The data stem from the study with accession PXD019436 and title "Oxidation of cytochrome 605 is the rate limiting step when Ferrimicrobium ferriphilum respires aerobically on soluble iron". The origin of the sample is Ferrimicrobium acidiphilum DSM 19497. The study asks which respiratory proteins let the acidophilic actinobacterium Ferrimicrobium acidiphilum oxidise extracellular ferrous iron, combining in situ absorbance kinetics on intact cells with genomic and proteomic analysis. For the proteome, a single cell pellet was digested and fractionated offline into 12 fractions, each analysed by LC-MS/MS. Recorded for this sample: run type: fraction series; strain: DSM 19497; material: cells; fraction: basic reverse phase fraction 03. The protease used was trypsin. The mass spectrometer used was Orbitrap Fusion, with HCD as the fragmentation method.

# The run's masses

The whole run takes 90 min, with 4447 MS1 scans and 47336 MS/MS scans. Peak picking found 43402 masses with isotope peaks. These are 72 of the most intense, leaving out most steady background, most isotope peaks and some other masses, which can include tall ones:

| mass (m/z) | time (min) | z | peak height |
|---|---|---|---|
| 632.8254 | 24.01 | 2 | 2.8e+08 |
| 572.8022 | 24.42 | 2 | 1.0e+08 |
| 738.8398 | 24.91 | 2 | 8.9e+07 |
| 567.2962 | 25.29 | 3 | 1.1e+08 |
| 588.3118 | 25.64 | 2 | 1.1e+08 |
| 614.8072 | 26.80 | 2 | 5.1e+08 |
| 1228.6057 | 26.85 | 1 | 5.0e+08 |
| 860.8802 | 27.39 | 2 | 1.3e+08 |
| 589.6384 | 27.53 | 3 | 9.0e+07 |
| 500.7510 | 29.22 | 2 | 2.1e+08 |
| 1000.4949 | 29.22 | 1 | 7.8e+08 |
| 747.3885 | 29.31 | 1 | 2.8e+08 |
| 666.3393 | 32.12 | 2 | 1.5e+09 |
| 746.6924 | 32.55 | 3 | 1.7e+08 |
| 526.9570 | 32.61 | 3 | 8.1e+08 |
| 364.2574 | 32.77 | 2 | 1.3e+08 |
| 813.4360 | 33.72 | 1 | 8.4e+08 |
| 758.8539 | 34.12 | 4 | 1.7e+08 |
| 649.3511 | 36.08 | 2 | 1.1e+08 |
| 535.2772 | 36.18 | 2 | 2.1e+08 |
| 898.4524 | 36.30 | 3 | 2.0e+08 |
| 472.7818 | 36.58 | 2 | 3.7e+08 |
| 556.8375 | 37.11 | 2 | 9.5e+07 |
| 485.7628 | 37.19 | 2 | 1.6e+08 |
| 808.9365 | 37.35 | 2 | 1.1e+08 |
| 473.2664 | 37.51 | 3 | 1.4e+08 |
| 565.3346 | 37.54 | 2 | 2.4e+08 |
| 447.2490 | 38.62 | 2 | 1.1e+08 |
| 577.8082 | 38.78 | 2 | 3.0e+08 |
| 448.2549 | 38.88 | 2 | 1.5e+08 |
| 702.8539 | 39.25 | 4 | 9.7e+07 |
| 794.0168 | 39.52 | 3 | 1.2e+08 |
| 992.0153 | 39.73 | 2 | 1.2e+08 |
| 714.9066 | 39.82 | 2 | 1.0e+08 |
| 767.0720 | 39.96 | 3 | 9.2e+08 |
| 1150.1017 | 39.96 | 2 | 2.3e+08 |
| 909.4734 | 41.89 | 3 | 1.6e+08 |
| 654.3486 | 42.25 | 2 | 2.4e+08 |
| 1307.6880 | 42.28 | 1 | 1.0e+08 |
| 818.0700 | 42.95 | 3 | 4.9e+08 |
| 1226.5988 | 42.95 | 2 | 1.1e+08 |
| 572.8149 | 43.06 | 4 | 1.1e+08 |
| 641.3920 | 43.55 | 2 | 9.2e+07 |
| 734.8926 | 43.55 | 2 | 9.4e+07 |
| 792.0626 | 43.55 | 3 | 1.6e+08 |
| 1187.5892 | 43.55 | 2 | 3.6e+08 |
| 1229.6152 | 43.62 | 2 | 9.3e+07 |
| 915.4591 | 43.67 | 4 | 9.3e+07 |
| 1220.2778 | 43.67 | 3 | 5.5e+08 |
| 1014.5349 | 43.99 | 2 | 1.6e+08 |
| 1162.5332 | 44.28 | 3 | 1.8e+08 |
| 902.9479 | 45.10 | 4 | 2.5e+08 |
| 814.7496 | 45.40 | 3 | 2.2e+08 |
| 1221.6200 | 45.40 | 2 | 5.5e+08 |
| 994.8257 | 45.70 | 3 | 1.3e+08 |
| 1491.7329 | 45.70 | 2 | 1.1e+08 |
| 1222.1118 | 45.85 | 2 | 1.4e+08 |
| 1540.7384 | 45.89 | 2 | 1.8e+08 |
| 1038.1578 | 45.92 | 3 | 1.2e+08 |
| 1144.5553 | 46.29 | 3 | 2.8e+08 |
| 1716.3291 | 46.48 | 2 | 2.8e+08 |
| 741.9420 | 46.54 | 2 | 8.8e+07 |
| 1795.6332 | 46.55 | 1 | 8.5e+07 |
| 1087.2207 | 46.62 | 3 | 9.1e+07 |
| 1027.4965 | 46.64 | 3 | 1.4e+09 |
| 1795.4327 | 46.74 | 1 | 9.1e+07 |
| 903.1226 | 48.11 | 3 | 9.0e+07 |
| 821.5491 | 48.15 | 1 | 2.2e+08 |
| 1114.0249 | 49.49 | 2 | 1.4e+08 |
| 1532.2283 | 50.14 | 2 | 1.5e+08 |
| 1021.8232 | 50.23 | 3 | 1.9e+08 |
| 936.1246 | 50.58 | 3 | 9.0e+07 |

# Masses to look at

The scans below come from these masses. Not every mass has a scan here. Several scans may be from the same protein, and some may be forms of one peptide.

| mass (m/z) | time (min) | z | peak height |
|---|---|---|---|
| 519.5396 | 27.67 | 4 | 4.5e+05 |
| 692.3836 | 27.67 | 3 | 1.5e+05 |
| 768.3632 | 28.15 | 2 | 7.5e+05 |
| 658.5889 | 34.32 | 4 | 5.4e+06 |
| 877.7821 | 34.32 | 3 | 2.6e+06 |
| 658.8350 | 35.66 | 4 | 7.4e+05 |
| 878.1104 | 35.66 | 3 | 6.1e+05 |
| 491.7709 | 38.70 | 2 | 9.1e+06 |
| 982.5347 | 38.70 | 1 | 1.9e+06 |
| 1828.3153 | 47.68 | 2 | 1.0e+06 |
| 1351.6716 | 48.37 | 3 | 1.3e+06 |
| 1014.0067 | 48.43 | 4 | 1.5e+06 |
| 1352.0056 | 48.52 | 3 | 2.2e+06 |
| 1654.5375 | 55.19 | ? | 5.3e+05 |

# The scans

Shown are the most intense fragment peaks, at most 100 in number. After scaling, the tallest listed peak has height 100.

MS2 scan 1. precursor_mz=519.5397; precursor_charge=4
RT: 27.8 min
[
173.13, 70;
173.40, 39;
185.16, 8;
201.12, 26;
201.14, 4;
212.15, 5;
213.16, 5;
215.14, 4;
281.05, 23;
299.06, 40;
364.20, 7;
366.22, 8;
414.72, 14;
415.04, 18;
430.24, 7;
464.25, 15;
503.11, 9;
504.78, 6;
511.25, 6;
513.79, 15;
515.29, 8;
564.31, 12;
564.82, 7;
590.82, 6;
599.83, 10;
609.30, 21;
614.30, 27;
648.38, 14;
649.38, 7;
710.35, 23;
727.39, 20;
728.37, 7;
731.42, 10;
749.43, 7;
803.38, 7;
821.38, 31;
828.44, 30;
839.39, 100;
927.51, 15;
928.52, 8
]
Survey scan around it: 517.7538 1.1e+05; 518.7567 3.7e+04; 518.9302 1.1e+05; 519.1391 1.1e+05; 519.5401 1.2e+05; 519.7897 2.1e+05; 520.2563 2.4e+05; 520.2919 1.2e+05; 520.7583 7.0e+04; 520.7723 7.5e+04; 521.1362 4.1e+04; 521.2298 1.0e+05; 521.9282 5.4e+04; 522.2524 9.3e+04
Leading candidate: IVAHAGVTQATVVTLGSHSAR
P(correct): 0.99
Source protein: Protein-export membrane protein SecF (secF, A0A0D8FY72)
What each peak is: 185.16 -> a2; 213.16 -> b2; 364.20 -> y7 2+; 366.22 -> b8-H2O 2+; 414.72 -> y8 2+; 430.24 -> b9-H2O 2+; 464.25 -> y9 2+; 504.78 -> y10-H2O 2+; 513.79 -> y10 2+; 515.29 -> precursor-NH3 4+; 564.31 -> y11 2+; 590.82 -> y12-H2O 2+; 599.83 -> y12 2+; 614.30 -> y6; 648.38 -> b7; 710.35 -> y7-NH3; 727.39 -> y7; 731.42 -> b15 2+; 749.43 -> b8; 828.44 -> y8; 927.51 -> y9

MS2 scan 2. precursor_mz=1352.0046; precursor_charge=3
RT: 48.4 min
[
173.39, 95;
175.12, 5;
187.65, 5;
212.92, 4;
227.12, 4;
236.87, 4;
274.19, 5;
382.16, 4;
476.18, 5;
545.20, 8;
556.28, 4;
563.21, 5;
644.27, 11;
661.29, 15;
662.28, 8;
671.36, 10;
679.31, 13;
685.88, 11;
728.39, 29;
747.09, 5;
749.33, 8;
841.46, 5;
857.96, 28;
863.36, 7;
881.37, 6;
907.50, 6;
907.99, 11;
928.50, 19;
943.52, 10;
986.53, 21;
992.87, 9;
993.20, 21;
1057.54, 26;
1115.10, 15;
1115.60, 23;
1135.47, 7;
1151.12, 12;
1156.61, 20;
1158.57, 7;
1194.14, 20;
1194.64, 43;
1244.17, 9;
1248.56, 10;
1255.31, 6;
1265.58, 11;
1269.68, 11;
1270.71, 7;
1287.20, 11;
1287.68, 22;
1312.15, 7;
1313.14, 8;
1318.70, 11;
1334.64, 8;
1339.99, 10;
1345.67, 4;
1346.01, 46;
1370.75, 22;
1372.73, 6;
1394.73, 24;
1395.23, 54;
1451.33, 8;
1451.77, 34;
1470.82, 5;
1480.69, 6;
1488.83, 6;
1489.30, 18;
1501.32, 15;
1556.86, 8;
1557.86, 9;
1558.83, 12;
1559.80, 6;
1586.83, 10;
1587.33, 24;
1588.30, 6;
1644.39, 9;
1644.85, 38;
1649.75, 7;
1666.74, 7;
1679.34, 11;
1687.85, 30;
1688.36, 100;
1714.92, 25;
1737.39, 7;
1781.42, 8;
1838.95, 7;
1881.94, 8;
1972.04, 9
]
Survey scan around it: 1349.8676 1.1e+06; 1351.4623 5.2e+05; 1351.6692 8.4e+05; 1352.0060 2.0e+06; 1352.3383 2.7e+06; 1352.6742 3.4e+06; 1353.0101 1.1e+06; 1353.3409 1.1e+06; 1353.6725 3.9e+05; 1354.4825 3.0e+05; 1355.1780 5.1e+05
Leading candidate: QYSNSVSN[Deamidated]GDVISQ[Deamidated]SVSAGTVSAVGTSVTLVESLGPHYVR
P(correct): 0.98
Source protein: non-specific serine/threonine protein kinase (spk1, A0A0D8FWM5)
What each peak is: 175.12 -> y1; 274.19 -> y2; 476.18 -> b4-NH3; 563.21 -> b5-NH3; 661.29 -> b6-H2O; 662.28 -> b6-NH3; 671.36 -> y5; 679.31 -> b6; 685.88 -> y12 2+; 728.39 -> y6; 841.46 -> y7; 857.96 -> y16 2+; 863.36 -> b8-H2O; 881.37 -> b8; 907.50 -> y17 2+; 928.50 -> y8; 986.53 -> y19 2+; 1057.54 -> y9; 1115.10 -> y22 2+; 1115.60 -> y22 2+ M+1; 1135.47 -> b11-NH3; 1156.61 -> y10; 1194.14 -> y24 2+; 1194.64 -> y24 2+ M+1; 1265.58 -> b12; 1269.68 -> y11; 1287.20 -> y26 2+; 1346.01 -> precursor-H2O 3+; 1370.75 -> y12; 1395.23 -> y28 2+; 1451.77 -> y29 2+; 1501.32 -> y30 2+; 1556.86 -> y14; 1557.86 -> y14 M+1; 1558.83 -> y31 2+; 1587.33 -> y32 2+; 1644.85 -> y33 2+; 1649.75 -> b16-H2O; 1679.34 -> y34-H2O 2+; 1688.36 -> y34 2+; 1714.92 -> y16; 1781.42 -> y36 2+; 1881.94 -> y38 2+; 1972.04 -> y19

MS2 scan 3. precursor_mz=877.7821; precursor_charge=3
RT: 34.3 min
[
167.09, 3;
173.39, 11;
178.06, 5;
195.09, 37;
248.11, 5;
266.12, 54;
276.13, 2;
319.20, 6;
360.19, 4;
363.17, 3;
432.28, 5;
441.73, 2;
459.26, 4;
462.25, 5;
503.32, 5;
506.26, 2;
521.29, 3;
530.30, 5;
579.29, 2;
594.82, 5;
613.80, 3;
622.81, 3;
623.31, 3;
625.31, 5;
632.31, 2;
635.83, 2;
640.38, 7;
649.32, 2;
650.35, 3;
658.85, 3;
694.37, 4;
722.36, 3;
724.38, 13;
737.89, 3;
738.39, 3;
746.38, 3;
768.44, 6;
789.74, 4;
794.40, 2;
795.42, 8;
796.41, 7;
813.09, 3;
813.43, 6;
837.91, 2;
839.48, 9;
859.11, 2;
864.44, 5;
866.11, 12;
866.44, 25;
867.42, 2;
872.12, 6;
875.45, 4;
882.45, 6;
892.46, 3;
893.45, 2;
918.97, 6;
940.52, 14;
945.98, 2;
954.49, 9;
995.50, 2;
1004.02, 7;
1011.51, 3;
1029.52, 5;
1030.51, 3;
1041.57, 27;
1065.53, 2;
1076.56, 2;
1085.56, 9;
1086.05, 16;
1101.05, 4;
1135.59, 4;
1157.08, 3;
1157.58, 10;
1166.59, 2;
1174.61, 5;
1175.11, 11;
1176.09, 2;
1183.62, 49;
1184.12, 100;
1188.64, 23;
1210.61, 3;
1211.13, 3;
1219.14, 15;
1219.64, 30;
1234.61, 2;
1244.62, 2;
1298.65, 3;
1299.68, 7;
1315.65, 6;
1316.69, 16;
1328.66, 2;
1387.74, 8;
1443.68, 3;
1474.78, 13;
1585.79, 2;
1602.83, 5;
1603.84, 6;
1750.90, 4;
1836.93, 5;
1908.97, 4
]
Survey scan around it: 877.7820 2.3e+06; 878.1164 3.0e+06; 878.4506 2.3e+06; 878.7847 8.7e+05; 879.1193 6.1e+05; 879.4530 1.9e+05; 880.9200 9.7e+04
Leading candidate: GHAPVYVASFQSAQFTTAQHALTAK
P(correct): 0.99
Source protein: non-specific serine/threonine protein kinase (spk1, A0A0D8FWM5)
What each peak is: 167.09 -> a2; 195.09 -> b2; 248.11 -> b3-H2O; 266.12 -> b3; 276.13 -> internal FQ; 319.20 -> y3; 360.19 -> internal PVY; 363.17 -> b4; 432.28 -> y4; 441.73 -> b9 2+; 459.26 -> internal PVYV; 462.25 -> b5; 503.32 -> y5; 506.26 -> b10-H2O 2+; 521.29 -> y10 2+; 530.30 -> internal PVYVA; 579.29 -> b11 2+; 594.82 -> y11 2+; 613.80 -> b12-H2O 2+; 622.81 -> b12 2+; 623.31 -> b12 2+ M+1; 625.31 -> b6; 640.38 -> y6; 649.32 -> b13-H2O 2+; 650.35 -> y12-NH3 2+; 658.85 -> y12 2+; 694.37 -> y13 2+; 722.36 -> b14 2+; 724.38 -> b7; 737.89 -> y14 2+; 738.39 -> y14 2+ M+1; 768.44 -> y7; 795.42 -> b8; 813.09 -> y23 3+; 813.43 -> y23 3+ M+1; 837.91 -> b16-NH3 2+; 839.48 -> y8; 864.44 -> b9-H2O; 866.44 -> y16-H2O 2+; 872.12 -> precursor-NH3 3+; 875.45 -> y16 2+; 882.45 -> b9; 918.97 -> y17 2+; 940.52 -> y9; 945.98 -> y18-NH3 2+; 954.49 -> y18 2+; 995.50 -> y19-NH3 2+; 1004.02 -> y19 2+; 1011.51 -> b10-H2O; 1029.52 -> b10; 1041.57 -> y10; 1076.56 -> y20-H2O 2+; 1085.56 -> y20 2+; 1086.05 -> y20 2+ M+1; 1157.08 -> b22 2+; 1157.58 -> b11; 1174.61 -> y22-H2O 2+; 1175.11 -> y22-NH3 2+; 1183.62 -> y22 2+; 1184.12 -> y22 2+ M+1; 1188.64 -> y11; 1210.61 -> y23-NH3 2+; 1219.14 -> y23 2+; 1219.64 -> y23 2+ M+1; 1234.61 -> b24-NH3 2+; 1244.62 -> b12; 1299.68 -> y12-NH3; 1315.65 -> b13; 1316.69 -> y12; 1387.74 -> y13; 1443.68 -> b14; 1474.78 -> y14; 1585.79 -> y15-NH3; 1602.83 -> y15; 1603.84 -> y15 M+1; 1836.93 -> y17

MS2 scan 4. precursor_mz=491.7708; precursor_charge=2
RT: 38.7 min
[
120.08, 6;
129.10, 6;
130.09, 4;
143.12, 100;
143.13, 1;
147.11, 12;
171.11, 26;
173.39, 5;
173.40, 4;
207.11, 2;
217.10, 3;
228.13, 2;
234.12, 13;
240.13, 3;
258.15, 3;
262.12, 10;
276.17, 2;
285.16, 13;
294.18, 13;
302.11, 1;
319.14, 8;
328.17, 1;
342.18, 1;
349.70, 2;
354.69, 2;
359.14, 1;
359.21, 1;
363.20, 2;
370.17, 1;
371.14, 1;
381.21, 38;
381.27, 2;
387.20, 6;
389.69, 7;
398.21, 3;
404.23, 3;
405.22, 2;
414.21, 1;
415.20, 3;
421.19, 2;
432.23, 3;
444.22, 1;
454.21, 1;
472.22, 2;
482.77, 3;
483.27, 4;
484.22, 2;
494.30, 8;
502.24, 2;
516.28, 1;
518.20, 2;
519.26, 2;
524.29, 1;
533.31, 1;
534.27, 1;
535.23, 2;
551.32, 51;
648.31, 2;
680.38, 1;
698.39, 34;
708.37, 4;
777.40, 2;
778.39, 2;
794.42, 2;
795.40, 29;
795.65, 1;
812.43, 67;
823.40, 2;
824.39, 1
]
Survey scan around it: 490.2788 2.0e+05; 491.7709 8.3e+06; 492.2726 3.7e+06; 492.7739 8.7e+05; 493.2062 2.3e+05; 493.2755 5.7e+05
Leading candidate: GLNFGISFK
P(correct): 0.99
Source protein: Protein-export membrane protein SecF (secF, A0A0D8FY72)
What each peak is: 120.08 -> immonium F; 129.10 -> y1-H2O; 130.09 -> y1-NH3; 143.12 -> a2; 147.11 -> y1; 171.11 -> b2; 228.13 -> internal LN; 234.12 -> internal NF-CO; 240.13 -> internal GIS-H2O; 258.15 -> internal GIS; 262.12 -> internal NF; 276.17 -> y2-H2O; 285.16 -> b3; 294.18 -> y2; 319.14 -> internal NFG; 349.70 -> y6 2+; 363.20 -> y3-H2O; 381.21 -> y3; 398.21 -> y7-NH3 2+; 404.23 -> a4; 414.21 -> b4-H2O; 415.20 -> b4-NH3; 432.23 -> b4; 472.22 -> b5-NH3; 482.77 -> precursor-H2O 2+; 494.30 -> y4; 533.31 -> y5-H2O; 551.32 -> y5; 680.38 -> y6-H2O; 698.39 -> y6; 794.42 -> y7-H2O; 795.40 -> y7-NH3; 812.43 -> y7

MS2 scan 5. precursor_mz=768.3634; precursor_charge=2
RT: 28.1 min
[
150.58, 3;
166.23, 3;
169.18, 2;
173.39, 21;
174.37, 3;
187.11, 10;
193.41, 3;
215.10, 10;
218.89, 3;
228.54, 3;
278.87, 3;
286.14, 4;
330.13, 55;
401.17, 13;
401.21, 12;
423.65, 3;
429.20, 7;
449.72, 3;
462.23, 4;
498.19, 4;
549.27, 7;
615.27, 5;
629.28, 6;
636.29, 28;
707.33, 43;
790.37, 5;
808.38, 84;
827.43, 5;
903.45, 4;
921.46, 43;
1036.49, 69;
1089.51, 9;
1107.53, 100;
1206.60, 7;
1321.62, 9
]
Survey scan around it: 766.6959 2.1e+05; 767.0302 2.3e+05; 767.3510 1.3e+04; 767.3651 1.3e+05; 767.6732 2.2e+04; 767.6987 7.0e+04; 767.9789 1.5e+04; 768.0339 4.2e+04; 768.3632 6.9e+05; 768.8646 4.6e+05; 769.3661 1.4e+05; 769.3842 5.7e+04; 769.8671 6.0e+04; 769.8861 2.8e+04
Leading candidate: VDDVAN[Deamidated]LTASSASQ[Deamidated]R
P(correct): 0.99
Source protein: non-specific serine/threonine protein kinase (spk1, A0A0D8FWM5)
What each peak is: 187.11 -> a2; 215.10 -> b2; 286.14 -> internal DVA; 330.13 -> b3; 401.17 -> internal DDVA; 429.20 -> b4; 462.23 -> y4; 549.27 -> y5; 615.27 -> b6; 636.29 -> y6; 707.33 -> y7; 790.37 -> y8-H2O; 808.38 -> y8; 903.45 -> y9-H2O; 921.46 -> y9; 1036.49 -> y10; 1089.51 -> y11-H2O; 1107.53 -> y11; 1206.60 -> y12; 1321.62 -> y13

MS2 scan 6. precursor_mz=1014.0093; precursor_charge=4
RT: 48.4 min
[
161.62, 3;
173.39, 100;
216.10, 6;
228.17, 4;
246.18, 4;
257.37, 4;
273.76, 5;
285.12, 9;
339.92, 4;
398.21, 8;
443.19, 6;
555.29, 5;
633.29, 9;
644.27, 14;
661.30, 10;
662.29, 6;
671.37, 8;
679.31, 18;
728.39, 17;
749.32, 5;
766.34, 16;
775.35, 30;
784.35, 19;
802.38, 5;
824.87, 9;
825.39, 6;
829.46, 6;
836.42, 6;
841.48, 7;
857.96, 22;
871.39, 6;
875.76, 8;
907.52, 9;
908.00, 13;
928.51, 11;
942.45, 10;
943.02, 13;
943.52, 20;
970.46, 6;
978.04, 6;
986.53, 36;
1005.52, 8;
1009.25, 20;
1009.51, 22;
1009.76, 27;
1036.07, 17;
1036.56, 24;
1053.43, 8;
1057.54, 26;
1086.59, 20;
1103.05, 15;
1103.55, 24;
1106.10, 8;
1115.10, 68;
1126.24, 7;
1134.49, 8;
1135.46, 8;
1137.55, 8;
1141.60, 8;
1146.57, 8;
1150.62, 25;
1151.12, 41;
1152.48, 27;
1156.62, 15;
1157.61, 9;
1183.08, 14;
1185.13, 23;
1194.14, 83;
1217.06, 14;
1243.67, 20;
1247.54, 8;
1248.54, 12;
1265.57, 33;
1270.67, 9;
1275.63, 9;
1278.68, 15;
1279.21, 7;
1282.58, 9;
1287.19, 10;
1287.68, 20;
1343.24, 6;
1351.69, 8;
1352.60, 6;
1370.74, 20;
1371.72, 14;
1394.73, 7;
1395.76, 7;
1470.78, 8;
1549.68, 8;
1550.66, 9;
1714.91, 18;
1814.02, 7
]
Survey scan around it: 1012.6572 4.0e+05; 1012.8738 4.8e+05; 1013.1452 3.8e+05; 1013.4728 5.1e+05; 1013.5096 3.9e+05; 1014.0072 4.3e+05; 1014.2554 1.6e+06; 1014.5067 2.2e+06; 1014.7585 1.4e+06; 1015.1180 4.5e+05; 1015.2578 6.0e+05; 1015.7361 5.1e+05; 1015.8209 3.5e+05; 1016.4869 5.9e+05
Against scan 2, the neutral mass is about 0.98 Da lighter. Shared peaks include that scan's y10, y12, y16, y16 2+, y19 2+, y22 2+, y24 2+ and y26 2+. Moved by the same mass, divided by the ion's charge: scan 2's y28 2+ to 1394.73.
Leading candidate: QYSNSVSN[Deamidated]GDVISQSVSAGTVSAVGTSVTLVESLGPHYVR
P(correct): 0.90
Source protein: non-specific serine/threonine protein kinase (spk1, A0A0D8FWM5)
What each peak is: 216.10 -> internal SQ; 661.30 -> b6-H2O; 662.29 -> b6-NH3; 671.37 -> y5; 679.31 -> b6; 728.39 -> y6; 749.32 -> b7-NH3; 766.34 -> b7; 829.46 -> y15 2+; 841.48 -> y7; 857.96 -> y16 2+; 928.51 -> y8; 943.02 -> y18 2+; 943.52 -> y18 2+ M+1; 986.53 -> y19 2+; 1009.51 -> precursor-H2O 4+; 1009.76 -> precursor-NH3 4+; 1036.07 -> y20 2+; 1053.43 -> b10; 1057.54 -> y9; 1086.59 -> y21 2+; 1106.10 -> y22-H2O 2+; 1115.10 -> y22 2+; 1134.49 -> b11-H2O; 1135.46 -> b11-NH3; 1141.60 -> y23-H2O 2+; 1150.62 -> y23 2+; 1151.12 -> y23 2+ M+1; 1152.48 -> b11; 1156.62 -> y10; 1185.13 -> y24-H2O 2+; 1194.14 -> y24 2+; 1243.67 -> y25 2+; 1247.54 -> b12-H2O; 1248.54 -> b12-NH3; 1265.57 -> b12; 1278.68 -> y26-NH3 2+; 1287.19 -> y26 2+; 1287.68 -> y26 2+ M+1; 1352.60 -> b13; 1370.74 -> y12; 1394.73 -> y28 2+; 1549.68 -> b15-H2O; 1550.66 -> b15-NH3; 1714.91 -> y16; 1814.02 -> y17

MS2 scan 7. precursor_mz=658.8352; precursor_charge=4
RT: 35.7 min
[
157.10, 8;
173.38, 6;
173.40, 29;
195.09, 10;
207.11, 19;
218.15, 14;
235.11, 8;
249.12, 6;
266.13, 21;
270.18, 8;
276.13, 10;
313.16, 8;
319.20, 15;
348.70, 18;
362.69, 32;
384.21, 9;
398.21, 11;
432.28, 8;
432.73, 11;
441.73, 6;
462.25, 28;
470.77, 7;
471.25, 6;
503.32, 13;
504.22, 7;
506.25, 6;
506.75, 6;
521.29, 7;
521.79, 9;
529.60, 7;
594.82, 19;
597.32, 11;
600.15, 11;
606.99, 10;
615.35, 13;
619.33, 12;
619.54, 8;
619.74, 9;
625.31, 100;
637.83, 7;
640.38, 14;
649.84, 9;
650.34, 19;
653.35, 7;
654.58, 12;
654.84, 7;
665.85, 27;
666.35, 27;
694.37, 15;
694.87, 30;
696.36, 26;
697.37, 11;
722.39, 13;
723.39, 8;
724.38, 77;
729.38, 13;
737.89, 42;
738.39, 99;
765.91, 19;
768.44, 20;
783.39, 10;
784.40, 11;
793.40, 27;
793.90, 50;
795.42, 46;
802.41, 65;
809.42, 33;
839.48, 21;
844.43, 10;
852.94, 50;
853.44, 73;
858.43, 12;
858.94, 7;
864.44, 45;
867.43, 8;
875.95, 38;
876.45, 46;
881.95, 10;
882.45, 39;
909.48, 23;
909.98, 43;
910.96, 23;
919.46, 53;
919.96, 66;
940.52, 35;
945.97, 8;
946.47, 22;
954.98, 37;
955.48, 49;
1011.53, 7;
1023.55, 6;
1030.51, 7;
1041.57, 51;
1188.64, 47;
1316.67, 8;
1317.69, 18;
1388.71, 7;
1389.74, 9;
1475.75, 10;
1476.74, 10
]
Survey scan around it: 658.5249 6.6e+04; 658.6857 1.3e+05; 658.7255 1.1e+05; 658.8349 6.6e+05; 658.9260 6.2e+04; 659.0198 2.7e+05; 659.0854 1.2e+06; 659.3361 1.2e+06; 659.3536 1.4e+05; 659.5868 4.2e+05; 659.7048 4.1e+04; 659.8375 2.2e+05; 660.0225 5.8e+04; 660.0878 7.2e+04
Against scan 3, this peptide measures about 0.99 Da heavier. The peaks in common include scan 3's y6, y7, y8, y9, y10, y10 2+, y11 and y11 2+. Moved by the same mass, divided by the ion's charge: scan 3's y12 to 1317.69, y13 to 1388.71, y13 2+ to 694.87, y14 to 1475.75, y14 2+ to 738.39.
Leading candidate: GHAPVYVASFQSAQ[Deamidated]FTTAQHALTAK
P(correct): 0.70
Close rivals: GHAPVYVASFQ[Deamidated]SAQFTTAQHALTAK, probability 0.25
These differ only in where the modification sits.
Source protein: non-specific serine/threonine protein kinase (spk1, A0A0D8FWM5)
What each peak is for the first candidate: 195.09 -> b2; 207.11 -> internal SF-CO; 218.15 -> y2; 235.11 -> internal SF; 249.12 -> internal FT; 266.13 -> b3; 276.13 -> internal FQ; 313.16 -> b6 2+; 319.20 -> y3; 362.69 -> b7 2+; 398.21 -> b8 2+; 432.28 -> y4; 432.73 -> b9-H2O 2+; 441.73 -> b9 2+; 462.25 -> b5; 470.77 -> y9 2+; 503.32 -> y5; 521.29 -> y10 2+; 594.82 -> y11 2+; 597.32 -> a6; 625.31 -> b6; 640.38 -> y6; 650.34 -> y12-H2O 2+; 654.58 -> precursor-NH3 4+; 694.87 -> y13 2+; 724.38 -> b7; 729.38 -> y14-H2O 2+; 738.39 -> y14 2+; 768.44 -> y7; 793.40 -> y15-H2O 2+; 793.90 -> y15-NH3 2+; 795.42 -> b8; 802.41 -> y15 2+; 839.48 -> y8; 864.44 -> b9-H2O; 867.43 -> y16-NH3 2+; 875.95 -> y16 2+; 876.45 -> y16 2+ M+1; 882.45 -> b9; 919.46 -> y17 2+; 919.96 -> y17 2+ M+1; 940.52 -> y9; 945.97 -> y18-H2O 2+; 946.47 -> y18-NH3 2+; 954.98 -> y18 2+; 955.48 -> y18 2+ M+1; 1041.57 -> y10; 1188.64 -> y11; 1316.67 -> precursor 2+; 1317.69 -> y12; 1388.71 -> y13; 1475.75 -> y14; 1476.74 -> y14 M+1

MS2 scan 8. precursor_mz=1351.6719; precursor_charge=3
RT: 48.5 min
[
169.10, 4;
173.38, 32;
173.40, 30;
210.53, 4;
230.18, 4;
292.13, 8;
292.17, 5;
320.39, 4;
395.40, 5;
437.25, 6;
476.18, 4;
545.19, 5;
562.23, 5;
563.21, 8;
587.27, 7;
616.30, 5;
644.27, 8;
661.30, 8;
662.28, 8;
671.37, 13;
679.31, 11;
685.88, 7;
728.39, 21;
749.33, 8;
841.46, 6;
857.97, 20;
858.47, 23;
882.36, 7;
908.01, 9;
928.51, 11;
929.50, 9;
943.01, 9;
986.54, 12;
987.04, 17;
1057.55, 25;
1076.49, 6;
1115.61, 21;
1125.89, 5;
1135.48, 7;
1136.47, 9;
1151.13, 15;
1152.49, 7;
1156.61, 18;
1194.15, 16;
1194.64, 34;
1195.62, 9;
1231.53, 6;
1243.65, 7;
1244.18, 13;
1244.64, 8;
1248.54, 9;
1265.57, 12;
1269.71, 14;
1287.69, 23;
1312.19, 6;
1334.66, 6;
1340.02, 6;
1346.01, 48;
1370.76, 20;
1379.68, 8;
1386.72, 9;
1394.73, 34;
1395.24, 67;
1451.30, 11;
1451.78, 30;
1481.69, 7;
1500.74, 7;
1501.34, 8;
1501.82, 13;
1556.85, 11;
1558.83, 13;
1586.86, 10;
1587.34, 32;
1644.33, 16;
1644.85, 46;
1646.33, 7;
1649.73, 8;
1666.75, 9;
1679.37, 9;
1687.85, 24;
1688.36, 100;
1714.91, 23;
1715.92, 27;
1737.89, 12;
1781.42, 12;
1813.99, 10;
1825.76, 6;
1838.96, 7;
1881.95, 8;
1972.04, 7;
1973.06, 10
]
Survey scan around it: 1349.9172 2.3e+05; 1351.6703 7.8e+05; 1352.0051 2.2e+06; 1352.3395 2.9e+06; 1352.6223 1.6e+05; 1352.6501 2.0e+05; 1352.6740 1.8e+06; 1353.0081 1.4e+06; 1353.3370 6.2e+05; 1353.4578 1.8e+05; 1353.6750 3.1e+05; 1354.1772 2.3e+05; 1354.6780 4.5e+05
The same neutral mass as scan 6, in a different charge state and at about the same time. The peaks in common include that scan's y16, y16 2+, y17, y18 2+, y19 2+, y24 2+, y25 2+ and y28 2+.
Leading candidate: QYSNSVSN[Deamidated]GDVISQSVSAGTVSAVGTSVTLVESLGPHYVR
P(correct): 0.95
Source protein: non-specific serine/threonine protein kinase (spk1, A0A0D8FWM5)
What each peak is: 292.13 -> b2; 437.25 -> y3; 476.18 -> b4-NH3; 562.23 -> b5-H2O; 563.21 -> b5-NH3; 661.30 -> b6-H2O; 662.28 -> b6-NH3; 671.37 -> y5; 679.31 -> b6; 685.88 -> y12 2+; 728.39 -> y6; 841.46 -> y7; 857.97 -> y16 2+; 858.47 -> y16 2+ M+1; 928.51 -> y8; 943.01 -> y18 2+; 986.54 -> y19 2+; 987.04 -> y19 2+ M+1; 1057.55 -> y9; 1152.49 -> b11; 1156.61 -> y10; 1194.15 -> y24 2+; 1194.64 -> y24 2+ M+1; 1243.65 -> y25 2+; 1248.54 -> b12-NH3; 1265.57 -> b12; 1269.71 -> y11; 1346.01 -> precursor-NH3 3+; 1370.76 -> y12; 1394.73 -> y28 2+; 1395.24 -> y28 2+ M+1; 1451.30 -> y29 2+; 1451.78 -> y13-H2O; 1556.85 -> y14; 1644.33 -> y33 2+; 1649.73 -> b16-NH3; 1666.75 -> b16; 1679.37 -> y34-NH3 2+; 1687.85 -> y34 2+; 1714.91 -> y16; 1715.92 -> y16 M+1; 1813.99 -> y17; 1972.04 -> y19

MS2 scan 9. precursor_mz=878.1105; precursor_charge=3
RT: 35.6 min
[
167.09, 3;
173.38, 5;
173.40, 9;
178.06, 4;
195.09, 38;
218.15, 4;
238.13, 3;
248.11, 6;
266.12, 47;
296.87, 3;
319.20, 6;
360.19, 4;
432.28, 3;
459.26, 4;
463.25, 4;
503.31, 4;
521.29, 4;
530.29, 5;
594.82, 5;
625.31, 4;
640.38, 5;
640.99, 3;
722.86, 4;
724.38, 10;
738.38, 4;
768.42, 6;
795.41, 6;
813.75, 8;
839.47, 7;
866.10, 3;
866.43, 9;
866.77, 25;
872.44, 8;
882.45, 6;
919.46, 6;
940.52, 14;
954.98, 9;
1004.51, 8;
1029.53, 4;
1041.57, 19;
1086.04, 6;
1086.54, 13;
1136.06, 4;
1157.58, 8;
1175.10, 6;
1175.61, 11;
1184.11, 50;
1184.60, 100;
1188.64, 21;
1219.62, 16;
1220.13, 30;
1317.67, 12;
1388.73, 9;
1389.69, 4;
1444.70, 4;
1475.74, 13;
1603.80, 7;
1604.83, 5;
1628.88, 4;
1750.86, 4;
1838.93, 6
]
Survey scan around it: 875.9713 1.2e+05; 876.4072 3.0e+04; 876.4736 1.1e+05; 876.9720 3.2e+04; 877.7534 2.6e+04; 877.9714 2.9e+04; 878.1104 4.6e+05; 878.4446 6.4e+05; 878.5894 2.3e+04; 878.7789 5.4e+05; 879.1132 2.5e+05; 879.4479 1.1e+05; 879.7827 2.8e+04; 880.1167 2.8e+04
Relative to scan 3, this peptide measures about 0.99 Da heavier. Shared peaks include scan 3's y6, y7, y8, y9, y10, y10 2+, y11 and y11 2+. Shifted by that mass, divided by the ion's charge: scan 3's b14 to 1444.70, b14 2+ to 722.86, y12 to 1317.67, y13 to 1388.73, y14 to 1475.74.
Leading candidate: GHAPVYVASFQSAQ[Deamidated]FTTAQHALTAK
P(correct): 0.99
Source protein: non-specific serine/threonine protein kinase (spk1, A0A0D8FWM5)
What each peak is: 167.09 -> a2; 195.09 -> b2; 218.15 -> y2; 238.13 -> a3; 248.11 -> b3-H2O; 266.12 -> b3; 319.20 -> y3; 360.19 -> internal PVY; 432.28 -> y4; 459.26 -> internal PVYV; 503.31 -> y5; 521.29 -> y10 2+; 530.29 -> internal PVYVA; 594.82 -> y11 2+; 625.31 -> b6; 640.38 -> y6; 722.86 -> b14 2+; 724.38 -> b7; 738.38 -> y14 2+; 768.42 -> y7; 795.41 -> b8; 839.47 -> y8; 872.44 -> precursor-NH3 3+; 882.45 -> b9; 919.46 -> y17 2+; 940.52 -> y9; 954.98 -> y18 2+; 1004.51 -> y19 2+; 1029.53 -> b10; 1041.57 -> y10; 1086.04 -> y20 2+; 1086.54 -> y20 2+ M+1; 1157.58 -> b11; 1175.10 -> y22-H2O 2+; 1175.61 -> y22-NH3 2+; 1184.11 -> y22 2+; 1184.60 -> y22 2+ M+1; 1188.64 -> y11; 1219.62 -> y23 2+; 1220.13 -> y23 2+ M+1; 1317.67 -> y12; 1388.73 -> y13; 1444.70 -> b14; 1475.74 -> y14; 1603.80 -> y15; 1750.86 -> y16

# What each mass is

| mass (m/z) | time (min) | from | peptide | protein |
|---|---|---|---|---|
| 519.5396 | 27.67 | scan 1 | IVAHAGVTQATVVTLGSHSAR | secF |
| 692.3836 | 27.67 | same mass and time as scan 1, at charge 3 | IVAHAGVTQATVVTLGSHSAR | secF |
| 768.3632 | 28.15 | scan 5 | VDDVAN[Deamidated]LTASSASQ[Deamidated]R | spk1 |
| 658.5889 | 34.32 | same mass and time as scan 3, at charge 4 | GHAPVYVASFQSAQFTTAQHALTAK | spk1 |
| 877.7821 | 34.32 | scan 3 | GHAPVYVASFQSAQFTTAQHALTAK | spk1 |
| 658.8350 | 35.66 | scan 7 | GHAPVYVASFQSAQ[Deamidated]FTTAQHALTAK (site uncertain) | spk1 |
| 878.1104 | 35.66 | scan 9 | GHAPVYVASFQSAQ[Deamidated]FTTAQHALTAK | spk1 |
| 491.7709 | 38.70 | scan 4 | GLNFGISFK | secF |
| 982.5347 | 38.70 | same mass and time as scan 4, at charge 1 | GLNFGISFK | secF |
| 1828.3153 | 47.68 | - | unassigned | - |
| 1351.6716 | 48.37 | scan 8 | QYSNSVSN[Deamidated]GDVISQSVSAGTVSAVGTSVTLVESLGPHYVR | spk1 |
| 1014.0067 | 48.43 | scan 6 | QYSNSVSN[Deamidated]GDVISQSVSAGTVSAVGTSVTLVESLGPHYVR | spk1 |
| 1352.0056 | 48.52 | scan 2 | QYSNSVSN[Deamidated]GDVISQ[Deamidated]SVSAGTVSAVGTSVTLVESLGPHYVR | spk1 |
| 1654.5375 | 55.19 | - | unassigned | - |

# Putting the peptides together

- Scans 1 and 4: 2 peptides of Protein-export membrane protein SecF (secF, A0A0D8FY72). These scans cover residues 72-80 and 100-120 of its 365 residues.
- Scans 2, 3, 5, 6, 7, 8 and 9: 3 peptides of non-specific serine/threonine protein kinase (spk1, A0A0D8FWM5). These scans cover residues 379-393, 441-465 and 540-579 of its 637 residues.